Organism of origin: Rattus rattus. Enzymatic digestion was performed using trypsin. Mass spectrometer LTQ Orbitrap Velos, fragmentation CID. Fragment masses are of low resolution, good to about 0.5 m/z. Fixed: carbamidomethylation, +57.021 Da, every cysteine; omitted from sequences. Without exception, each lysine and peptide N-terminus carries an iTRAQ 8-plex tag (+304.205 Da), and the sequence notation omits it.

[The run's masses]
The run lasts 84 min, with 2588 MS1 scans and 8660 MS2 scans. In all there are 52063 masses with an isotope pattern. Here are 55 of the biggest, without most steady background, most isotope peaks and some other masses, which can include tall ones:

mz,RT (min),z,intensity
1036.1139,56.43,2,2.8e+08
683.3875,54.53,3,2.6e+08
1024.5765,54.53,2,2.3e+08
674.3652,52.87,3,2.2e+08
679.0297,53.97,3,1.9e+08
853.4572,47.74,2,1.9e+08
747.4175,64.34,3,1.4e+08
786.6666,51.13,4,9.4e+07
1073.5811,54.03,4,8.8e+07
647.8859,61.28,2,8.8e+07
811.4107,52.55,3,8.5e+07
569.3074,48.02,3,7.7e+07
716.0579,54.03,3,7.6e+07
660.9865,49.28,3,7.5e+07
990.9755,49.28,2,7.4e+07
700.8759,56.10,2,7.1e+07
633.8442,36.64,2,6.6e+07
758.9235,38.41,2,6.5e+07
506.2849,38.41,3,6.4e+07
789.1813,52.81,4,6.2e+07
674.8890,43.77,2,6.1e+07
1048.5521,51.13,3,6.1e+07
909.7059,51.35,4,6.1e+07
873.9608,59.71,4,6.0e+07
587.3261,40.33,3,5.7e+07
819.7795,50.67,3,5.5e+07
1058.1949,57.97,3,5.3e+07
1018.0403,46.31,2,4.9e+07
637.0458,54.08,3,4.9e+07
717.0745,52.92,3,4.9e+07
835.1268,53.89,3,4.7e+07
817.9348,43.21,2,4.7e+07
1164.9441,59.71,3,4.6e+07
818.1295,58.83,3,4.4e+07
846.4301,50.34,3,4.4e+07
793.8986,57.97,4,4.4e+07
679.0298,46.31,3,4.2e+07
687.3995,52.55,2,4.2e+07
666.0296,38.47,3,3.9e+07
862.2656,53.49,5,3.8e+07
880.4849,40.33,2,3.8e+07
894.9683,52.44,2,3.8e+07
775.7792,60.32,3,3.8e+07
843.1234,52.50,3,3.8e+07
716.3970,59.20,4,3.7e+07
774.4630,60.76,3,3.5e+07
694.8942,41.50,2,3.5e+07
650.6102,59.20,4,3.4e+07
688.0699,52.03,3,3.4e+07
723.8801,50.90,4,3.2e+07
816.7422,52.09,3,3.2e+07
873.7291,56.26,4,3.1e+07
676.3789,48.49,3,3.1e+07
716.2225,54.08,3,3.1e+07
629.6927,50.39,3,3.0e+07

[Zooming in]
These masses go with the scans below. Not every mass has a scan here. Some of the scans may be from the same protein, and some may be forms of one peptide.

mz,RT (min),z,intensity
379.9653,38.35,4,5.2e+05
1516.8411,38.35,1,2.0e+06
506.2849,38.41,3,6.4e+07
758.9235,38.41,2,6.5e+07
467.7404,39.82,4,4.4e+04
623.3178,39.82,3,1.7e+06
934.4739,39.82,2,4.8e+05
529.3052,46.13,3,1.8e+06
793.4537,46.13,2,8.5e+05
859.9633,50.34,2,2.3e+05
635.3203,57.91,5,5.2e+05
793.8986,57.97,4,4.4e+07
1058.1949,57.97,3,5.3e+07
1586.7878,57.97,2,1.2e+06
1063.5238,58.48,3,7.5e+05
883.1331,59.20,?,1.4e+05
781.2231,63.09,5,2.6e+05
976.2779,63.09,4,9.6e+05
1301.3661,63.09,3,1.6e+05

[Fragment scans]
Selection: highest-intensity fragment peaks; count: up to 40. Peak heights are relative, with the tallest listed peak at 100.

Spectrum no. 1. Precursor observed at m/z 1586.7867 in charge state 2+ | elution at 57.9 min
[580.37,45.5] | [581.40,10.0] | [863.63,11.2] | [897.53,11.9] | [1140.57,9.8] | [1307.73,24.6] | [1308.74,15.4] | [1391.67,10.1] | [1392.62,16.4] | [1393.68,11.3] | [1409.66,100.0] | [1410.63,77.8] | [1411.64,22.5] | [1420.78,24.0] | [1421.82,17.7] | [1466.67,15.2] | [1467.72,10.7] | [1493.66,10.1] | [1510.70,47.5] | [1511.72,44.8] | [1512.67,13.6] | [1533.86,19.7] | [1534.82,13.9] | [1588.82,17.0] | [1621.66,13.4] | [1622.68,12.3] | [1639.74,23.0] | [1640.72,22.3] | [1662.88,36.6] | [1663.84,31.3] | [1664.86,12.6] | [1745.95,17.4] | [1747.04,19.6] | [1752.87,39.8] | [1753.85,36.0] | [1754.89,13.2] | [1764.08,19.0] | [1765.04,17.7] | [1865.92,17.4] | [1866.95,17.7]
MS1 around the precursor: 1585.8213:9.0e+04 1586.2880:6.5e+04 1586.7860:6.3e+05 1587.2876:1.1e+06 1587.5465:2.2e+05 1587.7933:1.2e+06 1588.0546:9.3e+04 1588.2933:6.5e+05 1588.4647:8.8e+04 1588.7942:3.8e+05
Assigned peaks:
- 897.53: y7
- 1140.57: y9
- 1409.66: y12
- 1510.70: y13
- 1639.74: y14
- 1752.87: y15
- 1865.92: y16
- 580.37: b2
- 863.63: b5
- 1307.73: b9
- 1420.78: b10
- 1533.86: b11
- 1662.88: b12
- 1764.08: b13
- 1391.67: y12-H2O
- 1392.62: y12-NH3
- 1493.66: y13-NH3
- 1621.66: y14-H2O
- 1745.95: b13-H2O
- 581.40: b2 isotope
- 1308.74: b9 isotope
- 1393.68: y12-NH3 isotope
- 1410.63: y12 isotope
- 1421.82: b10 isotope
- 1511.72: y13 isotope
- 1534.82: b11 isotope
- 1640.72: y14 isotope
- 1663.84: b12 isotope
- 1747.04: b13-H2O isotope
- 1753.85: y15 isotope
- 1765.04: b13 isotope
- 1866.95: y16 isotope
Putative peptide: FQPGETLTEILETPATNEQEAEHQR
Confidence in the match: 0.90
From: IQ motif containing GTPase activating protein 1 (Iqgap1, A0A8I6AJK7, Rattus norvegicus)

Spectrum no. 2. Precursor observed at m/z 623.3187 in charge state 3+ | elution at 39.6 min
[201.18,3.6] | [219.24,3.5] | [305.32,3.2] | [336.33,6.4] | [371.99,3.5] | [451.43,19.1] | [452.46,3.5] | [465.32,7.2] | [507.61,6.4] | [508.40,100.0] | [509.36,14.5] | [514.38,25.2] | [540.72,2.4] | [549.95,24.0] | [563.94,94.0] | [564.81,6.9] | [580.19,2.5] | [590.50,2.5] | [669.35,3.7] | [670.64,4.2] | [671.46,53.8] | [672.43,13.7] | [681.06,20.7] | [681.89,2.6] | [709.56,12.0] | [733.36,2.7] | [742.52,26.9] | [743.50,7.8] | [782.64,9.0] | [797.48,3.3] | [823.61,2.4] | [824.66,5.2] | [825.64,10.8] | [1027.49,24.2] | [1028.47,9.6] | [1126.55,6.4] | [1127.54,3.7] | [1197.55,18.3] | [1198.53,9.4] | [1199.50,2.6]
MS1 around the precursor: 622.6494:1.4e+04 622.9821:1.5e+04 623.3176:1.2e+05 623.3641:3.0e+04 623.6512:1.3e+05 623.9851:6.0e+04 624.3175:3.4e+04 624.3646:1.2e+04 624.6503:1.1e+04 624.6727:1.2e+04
Assigned peaks:
- 451.43: y1
- 508.40: y2
- 671.46: y3
- 336.33: y3++
- 742.52: y4
- 371.99: y4++
- 465.32: b1
- 669.35: b3
- 797.48: b4
- 1027.49: b6
- 514.38: b6++
- 1126.55: b7
- 563.94: b7++
- 1197.55: b8
- 681.06: b9++
- 709.56: b10++
- 590.50: b8-H2O++
- 452.46: y1 isotope
- 509.36: y2 isotope
- 672.43: y3 isotope
- 743.50: y4 isotope
- 1028.47: b6 isotope
- 1127.54: b7 isotope
- 1198.53: b8 isotope
Putative peptide: CGFQDDVAYGK
Confidence in the match: 0.99
From: Unconventional myosin-Id (Myo1d, Q63357, Rattus norvegicus)

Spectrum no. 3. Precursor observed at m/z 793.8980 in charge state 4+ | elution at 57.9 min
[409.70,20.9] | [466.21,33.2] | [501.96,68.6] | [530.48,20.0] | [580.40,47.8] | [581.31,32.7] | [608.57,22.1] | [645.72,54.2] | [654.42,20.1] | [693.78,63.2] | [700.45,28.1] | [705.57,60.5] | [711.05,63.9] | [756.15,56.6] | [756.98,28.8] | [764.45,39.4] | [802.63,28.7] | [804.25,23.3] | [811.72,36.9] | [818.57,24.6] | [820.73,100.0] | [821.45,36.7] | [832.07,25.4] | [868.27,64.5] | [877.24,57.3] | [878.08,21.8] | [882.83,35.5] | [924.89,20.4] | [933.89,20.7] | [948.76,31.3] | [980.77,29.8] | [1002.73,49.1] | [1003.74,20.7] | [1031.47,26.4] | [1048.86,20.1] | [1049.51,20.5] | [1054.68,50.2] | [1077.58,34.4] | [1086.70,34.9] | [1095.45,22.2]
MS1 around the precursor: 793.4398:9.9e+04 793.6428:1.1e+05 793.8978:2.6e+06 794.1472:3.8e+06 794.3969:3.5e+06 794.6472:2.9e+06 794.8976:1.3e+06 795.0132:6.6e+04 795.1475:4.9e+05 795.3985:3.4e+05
Assigned peaks:
- 705.57: y12++
- 756.15: y13++
- 820.73: y14++
- 877.24: y15++
- 933.89: y16++
- 1048.86: y18++
- 580.40: b2
- 1077.58: b7
- 654.42: b9++
- 832.07: b12++
- 882.83: b13++
- 1049.51: a7
Putative peptide: FQPGETLTEILETPATNEQEAEHQR
Confidence in the match: 0.90
From: IQ motif containing GTPase activating protein 1 (Iqgap1, A0A8I6AJK7, Rattus norvegicus)

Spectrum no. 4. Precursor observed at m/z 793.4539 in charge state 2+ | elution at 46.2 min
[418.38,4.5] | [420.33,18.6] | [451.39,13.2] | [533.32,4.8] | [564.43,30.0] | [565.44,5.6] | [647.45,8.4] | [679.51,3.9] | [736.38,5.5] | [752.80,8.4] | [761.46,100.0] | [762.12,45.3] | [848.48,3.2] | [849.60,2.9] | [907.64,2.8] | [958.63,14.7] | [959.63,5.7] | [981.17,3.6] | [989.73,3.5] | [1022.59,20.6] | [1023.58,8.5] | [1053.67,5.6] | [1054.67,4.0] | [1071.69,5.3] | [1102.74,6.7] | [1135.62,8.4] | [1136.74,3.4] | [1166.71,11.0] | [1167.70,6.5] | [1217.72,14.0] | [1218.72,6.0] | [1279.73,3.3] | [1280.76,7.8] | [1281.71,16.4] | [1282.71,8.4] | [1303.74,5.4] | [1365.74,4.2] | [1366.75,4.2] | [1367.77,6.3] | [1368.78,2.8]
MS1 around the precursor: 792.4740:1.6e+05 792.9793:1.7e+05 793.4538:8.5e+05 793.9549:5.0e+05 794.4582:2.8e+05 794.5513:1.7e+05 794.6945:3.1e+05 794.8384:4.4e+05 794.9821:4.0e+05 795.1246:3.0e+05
Assigned peaks:
- 451.39: y1
- 564.43: y2
- 679.51: y3
- 1053.67: y6
- 1166.71: y7
- 420.33: b1
- 533.32: b2
- 647.45: b3
- 907.64: b5
- 1022.59: b6
- 1135.62: b7
- 565.44: y2 isotope
- 1023.58: b6 isotope
- 1054.67: y6 isotope
- 1136.74: b7 isotope
- 1167.70: y7 isotope
Putative peptide: DLNLM(ox)DIK
Confidence in the match: 0.99
From: IQ motif containing GTPase activating protein 1 (Iqgap1, A0A8I6AJK7, Rattus norvegicus)

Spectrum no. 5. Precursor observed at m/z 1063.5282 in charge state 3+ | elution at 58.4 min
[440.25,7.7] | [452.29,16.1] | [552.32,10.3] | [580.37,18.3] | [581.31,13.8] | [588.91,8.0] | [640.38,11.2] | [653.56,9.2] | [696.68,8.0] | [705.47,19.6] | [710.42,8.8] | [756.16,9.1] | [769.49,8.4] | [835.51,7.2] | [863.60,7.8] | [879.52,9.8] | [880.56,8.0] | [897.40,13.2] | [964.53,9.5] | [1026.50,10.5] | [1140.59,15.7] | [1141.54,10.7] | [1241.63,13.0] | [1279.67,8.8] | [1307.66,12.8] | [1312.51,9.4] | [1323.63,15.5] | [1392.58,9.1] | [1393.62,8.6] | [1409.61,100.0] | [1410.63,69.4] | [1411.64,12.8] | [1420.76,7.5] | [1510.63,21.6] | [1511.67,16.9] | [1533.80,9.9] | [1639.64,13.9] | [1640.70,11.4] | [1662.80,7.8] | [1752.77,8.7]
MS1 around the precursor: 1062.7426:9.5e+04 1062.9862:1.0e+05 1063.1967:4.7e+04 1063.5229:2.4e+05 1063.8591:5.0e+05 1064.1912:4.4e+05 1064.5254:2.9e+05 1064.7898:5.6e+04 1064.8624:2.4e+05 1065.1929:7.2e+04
Assigned peaks: none
Putative peptide: no reliable match

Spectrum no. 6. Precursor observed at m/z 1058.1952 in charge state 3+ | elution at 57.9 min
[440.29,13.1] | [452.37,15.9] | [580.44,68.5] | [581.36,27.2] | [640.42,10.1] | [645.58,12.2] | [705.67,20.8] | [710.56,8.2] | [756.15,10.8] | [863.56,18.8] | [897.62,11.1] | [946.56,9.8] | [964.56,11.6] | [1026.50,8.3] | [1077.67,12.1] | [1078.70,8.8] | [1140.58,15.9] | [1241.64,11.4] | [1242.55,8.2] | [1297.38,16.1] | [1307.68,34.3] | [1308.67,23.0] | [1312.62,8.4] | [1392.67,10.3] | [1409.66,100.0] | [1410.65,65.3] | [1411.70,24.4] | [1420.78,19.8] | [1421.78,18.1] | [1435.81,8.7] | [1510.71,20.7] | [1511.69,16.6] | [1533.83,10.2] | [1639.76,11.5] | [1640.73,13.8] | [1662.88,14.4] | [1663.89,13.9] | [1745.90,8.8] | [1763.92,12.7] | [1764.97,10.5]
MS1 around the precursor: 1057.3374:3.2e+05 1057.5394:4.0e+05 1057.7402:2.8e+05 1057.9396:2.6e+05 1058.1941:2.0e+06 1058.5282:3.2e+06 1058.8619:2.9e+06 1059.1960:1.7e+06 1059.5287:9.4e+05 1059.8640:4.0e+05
Same neutral mass as scan 3, at another charge and at about the same time. Recurring here: that scan's b2, b7, y12++ and y13++.
Assigned peaks:
- 440.29: y3
- 640.42: y5
- 897.62: y7
- 1026.50: y8
- 1140.58: y9
- 1241.64: y10
- 1312.62: y11
- 1409.66: y12
- 705.67: y12++
- 1510.71: y13
- 756.15: y13++
- 1639.76: y14
- 1297.38: y23++
- 452.37: b1
- 580.44: b2
- 863.56: b5
- 964.56: b6
- 1077.67: b7
- 1307.68: b9
- 1420.78: b10
- 1533.83: b11
- 1662.88: b12
- 1763.92: b13
- 1435.81: b23++
- 1392.67: y12-NH3
- 946.56: b6-H2O
- 581.36: b2 isotope
- 1078.70: b7 isotope
- 1242.55: y10 isotope
- 1308.67: b9 isotope
- 1410.65: y12 isotope
- 1421.78: b10 isotope
- 1511.69: y13 isotope
- 1640.73: y14 isotope
- 1663.89: b12 isotope
- 1764.97: b13 isotope
Putative peptide: FQPGETLTEILETPATNEQEAEHQR
Confidence in the match: 0.99
From: IQ motif containing GTPase activating protein 1 (Iqgap1, A0A8I6AJK7, Rattus norvegicus)

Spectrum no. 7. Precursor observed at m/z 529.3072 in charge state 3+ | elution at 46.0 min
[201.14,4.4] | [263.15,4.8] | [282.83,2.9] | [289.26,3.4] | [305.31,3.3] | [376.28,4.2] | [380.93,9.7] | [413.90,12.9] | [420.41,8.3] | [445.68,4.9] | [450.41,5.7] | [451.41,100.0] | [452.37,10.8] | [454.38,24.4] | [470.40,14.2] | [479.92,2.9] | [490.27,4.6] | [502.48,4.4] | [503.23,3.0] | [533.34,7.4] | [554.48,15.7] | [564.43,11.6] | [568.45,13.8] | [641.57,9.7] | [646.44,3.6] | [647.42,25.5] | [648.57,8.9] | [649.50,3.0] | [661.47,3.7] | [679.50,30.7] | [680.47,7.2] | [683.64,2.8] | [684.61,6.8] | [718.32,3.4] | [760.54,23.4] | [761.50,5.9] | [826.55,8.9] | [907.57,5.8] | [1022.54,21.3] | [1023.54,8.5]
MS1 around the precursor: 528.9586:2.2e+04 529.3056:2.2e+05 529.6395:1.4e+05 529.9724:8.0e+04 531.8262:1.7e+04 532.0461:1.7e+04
The same neutral mass as scan 4, in a different charge state and at about the same time. Recurring here: that scan's b1, b2, b3, b5, b6, y1, y2 and y3.
Assigned peaks:
- 451.41: y1
- 564.43: y2
- 282.83: y2++
- 679.50: y3
- 826.55: y4
- 413.90: y4++
- 470.40: y5++
- 420.41: b1
- 533.34: b2
- 647.42: b3
- 760.54: b4
- 380.93: b4++
- 907.57: b5
- 454.38: b5++
- 1022.54: b6
- 568.45: b7++
- 661.47: y3-H2O
- 452.37: y1 isotope
- 648.57: b3 isotope
- 680.47: y3 isotope
- 761.50: b4 isotope
- 1023.54: b6 isotope
Putative peptide: DLNLM(ox)DIK
Confidence in the match: 0.99
From: IQ motif containing GTPase activating protein 1 (Iqgap1, A0A8I6AJK7, Rattus norvegicus)

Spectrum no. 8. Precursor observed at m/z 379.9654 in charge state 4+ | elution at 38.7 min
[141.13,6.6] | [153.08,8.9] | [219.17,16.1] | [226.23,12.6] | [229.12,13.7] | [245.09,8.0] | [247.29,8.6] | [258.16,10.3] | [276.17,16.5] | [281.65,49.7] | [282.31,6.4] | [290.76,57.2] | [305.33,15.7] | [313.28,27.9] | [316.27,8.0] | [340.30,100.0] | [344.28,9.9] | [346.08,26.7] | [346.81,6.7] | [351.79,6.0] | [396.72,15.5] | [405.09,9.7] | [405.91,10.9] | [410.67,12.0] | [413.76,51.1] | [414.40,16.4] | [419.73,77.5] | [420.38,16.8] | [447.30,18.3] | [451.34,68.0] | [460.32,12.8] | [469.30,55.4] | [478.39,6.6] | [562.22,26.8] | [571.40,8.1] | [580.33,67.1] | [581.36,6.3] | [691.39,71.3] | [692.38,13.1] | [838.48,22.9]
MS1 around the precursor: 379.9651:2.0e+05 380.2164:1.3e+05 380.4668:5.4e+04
Assigned peaks:
- 451.34: y1
- 226.23: y1++
- 580.33: y2
- 290.76: y2++
- 340.30: y3++
- 413.76: y4++
- 478.39: y5++
- 571.40: y7++
- 447.30: b2
- 281.65: b3++
- 691.39: b4
- 346.08: b4++
- 838.48: b5
- 419.73: b5++
- 469.30: b6++
- 460.32: b6-H2O++
- 581.36: y2 isotope
- 692.38: b4 isotope
Putative peptide: AADEFVEK
Confidence in the match: 0.99
From: Hydroxyacyl-coenzyme A dehydrogenase, mitochondrial (Hadh, Q9WVK7, Rattus norvegicus)

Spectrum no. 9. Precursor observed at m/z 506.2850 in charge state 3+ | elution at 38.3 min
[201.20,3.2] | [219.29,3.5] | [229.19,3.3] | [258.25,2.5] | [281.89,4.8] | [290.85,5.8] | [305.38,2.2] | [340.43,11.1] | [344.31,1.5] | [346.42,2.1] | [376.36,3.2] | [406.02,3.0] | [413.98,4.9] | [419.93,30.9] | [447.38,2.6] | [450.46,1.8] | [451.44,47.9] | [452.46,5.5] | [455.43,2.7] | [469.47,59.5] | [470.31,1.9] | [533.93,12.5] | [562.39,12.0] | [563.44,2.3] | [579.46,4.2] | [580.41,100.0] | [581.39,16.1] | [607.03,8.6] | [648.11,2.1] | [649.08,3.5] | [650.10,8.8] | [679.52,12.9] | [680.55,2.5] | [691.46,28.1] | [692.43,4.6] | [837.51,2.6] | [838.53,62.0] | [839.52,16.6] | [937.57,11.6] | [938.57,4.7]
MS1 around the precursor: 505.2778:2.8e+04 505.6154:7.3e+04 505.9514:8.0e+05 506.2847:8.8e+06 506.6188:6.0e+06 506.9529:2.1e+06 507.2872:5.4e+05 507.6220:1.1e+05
The same neutral mass as scan 8, at another charge and at about the same time. Shared peaks include scan 8's b5, b5++, b6++, y1, y2, y2++, y3++ and y4++.
Assigned peaks:
- 451.44: y1
- 580.41: y2
- 290.85: y2++
- 679.52: y3
- 340.43: y3++
- 413.98: y4++
- 376.36: b1
- 447.38: b2
- 691.46: b4
- 346.42: b4++
- 838.53: b5
- 419.93: b5++
- 937.57: b6
- 469.47: b6++
- 533.93: b7++
- 452.46: y1 isotope
- 581.39: y2 isotope
- 680.55: y3 isotope
- 692.43: b4 isotope
- 839.52: b5 isotope
Putative peptide: AADEFVEK
Confidence in the match: 0.99
From: Hydroxyacyl-coenzyme A dehydrogenase, mitochondrial (Hadh, Q9WVK7, Rattus norvegicus)

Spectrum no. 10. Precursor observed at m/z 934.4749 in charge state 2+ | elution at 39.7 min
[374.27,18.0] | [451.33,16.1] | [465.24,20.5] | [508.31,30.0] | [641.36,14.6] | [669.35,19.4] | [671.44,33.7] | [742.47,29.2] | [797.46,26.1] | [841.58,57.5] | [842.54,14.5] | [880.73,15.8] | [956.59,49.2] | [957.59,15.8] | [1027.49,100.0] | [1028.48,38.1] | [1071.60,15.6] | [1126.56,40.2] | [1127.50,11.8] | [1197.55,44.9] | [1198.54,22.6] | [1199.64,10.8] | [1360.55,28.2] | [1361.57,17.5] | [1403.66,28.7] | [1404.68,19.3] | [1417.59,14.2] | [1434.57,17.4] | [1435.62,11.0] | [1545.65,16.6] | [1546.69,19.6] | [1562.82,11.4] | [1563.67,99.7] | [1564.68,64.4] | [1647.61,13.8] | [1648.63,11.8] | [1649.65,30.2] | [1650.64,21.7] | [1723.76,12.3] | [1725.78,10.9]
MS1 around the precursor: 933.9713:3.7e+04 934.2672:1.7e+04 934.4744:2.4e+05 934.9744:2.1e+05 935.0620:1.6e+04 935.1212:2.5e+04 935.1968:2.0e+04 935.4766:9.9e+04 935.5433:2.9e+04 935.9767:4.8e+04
The same neutral mass as scan 2, at another charge and at about the same time. Shared peaks include scan 2's b4, b6, b7, b8, y1, y2, y3 and y4.
Assigned peaks:
- 451.33: y1
- 508.31: y2
- 671.44: y3
- 742.47: y4
- 841.58: y5
- 956.59: y6
- 1071.60: y7
- 1199.64: y8
- 1403.66: y10
- 465.24: b1
- 669.35: b3
- 797.46: b4
- 1027.49: b6
- 1126.56: b7
- 1197.55: b8
- 1360.55: b9
- 1417.59: b10
- 641.36: a3
- 842.54: y5 isotope
- 957.59: y6 isotope
- 1028.48: b6 isotope
- 1127.50: b7 isotope
- 1198.54: b8 isotope
- 1361.57: b9 isotope
- 1404.68: y10 isotope
Putative peptide: CGFQDDVAYGK
Confidence in the match: 0.99
From: Unconventional myosin-Id (Myo1d, Q63357, Rattus norvegicus)

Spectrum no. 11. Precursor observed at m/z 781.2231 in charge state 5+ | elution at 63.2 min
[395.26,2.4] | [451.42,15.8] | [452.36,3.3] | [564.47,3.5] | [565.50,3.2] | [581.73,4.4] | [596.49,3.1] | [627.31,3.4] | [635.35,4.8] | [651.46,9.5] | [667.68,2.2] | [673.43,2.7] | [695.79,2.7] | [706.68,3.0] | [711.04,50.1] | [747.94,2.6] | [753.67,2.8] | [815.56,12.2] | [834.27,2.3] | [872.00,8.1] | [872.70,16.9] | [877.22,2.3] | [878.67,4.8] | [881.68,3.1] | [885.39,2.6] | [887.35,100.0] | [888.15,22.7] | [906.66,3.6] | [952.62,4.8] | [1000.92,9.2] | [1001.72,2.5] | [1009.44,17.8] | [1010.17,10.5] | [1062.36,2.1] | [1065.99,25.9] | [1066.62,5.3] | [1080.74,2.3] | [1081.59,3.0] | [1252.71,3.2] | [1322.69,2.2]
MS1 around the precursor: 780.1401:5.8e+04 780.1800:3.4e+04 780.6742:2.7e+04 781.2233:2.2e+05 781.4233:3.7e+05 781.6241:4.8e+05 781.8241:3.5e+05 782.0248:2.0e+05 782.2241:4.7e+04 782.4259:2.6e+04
Assigned peaks:
- 451.42: y1
- 564.47: y2
- 651.46: y3
- 887.35: y13++
- 1000.92: y15++
- 1080.74: y16++
- 1066.62: b7
- 1252.71: b9
- 815.56: b12++
- 872.00: b13++
- 1009.44: b15++
- 1065.99: b16++
- 711.04: b16+++
- 452.36: y1 isotope
Putative peptide: GLLPRPQADFDDLCNLPELNEANLLQSLK
Confidence in the match: 0.90
From: Myosin IXb (Myo9b, A0ABK0LIG1, Rattus norvegicus)

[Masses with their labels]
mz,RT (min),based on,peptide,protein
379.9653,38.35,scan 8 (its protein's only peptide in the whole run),AADEFVEK,Hadh (rests on one peptide)
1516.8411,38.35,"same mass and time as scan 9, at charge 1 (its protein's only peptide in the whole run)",AADEFVEK,Hadh (rests on one peptide)
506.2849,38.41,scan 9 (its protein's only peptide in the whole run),AADEFVEK,Hadh (rests on one peptide)
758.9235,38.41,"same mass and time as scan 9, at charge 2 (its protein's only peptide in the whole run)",AADEFVEK,Hadh (rests on one peptide)
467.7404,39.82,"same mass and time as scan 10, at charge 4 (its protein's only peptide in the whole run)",CGFQDDVAYGK,Myo1d (rests on one peptide)
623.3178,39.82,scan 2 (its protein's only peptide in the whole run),CGFQDDVAYGK,Myo1d (rests on one peptide)
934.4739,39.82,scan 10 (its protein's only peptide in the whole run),CGFQDDVAYGK,Myo1d (rests on one peptide)
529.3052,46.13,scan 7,DLNLM(ox)DIK,Iqgap1
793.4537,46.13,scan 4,DLNLM(ox)DIK,Iqgap1
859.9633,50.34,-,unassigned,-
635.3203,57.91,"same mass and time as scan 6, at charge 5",FQPGETLTEILETPATNEQEAEHQR,Iqgap1
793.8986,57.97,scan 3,FQPGETLTEILETPATNEQEAEHQR,Iqgap1
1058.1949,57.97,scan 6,FQPGETLTEILETPATNEQEAEHQR,Iqgap1
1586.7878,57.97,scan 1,FQPGETLTEILETPATNEQEAEHQR,Iqgap1
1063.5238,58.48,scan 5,unassigned,-
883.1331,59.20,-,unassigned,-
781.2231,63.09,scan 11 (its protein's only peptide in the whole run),GLLPRPQADFDDLCNLPELNEANLLQSLK,Myo9b (rests on one peptide)
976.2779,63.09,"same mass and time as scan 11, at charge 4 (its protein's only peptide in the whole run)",GLLPRPQADFDDLCNLPELNEANLLQSLK,Myo9b (rests on one peptide)
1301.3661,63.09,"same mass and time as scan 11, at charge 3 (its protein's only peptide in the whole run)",GLLPRPQADFDDLCNLPELNEANLLQSLK,Myo9b (rests on one peptide)

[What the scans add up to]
- Scans 1, 3, 4, 6 and 7: 2 peptides of IQ motif containing GTPase activating protein 1 (Iqgap1, A0A8I6AJK7, Rattus norvegicus). These scans cover residues 1028-1035 and 1517-1541 of its 1776 residues.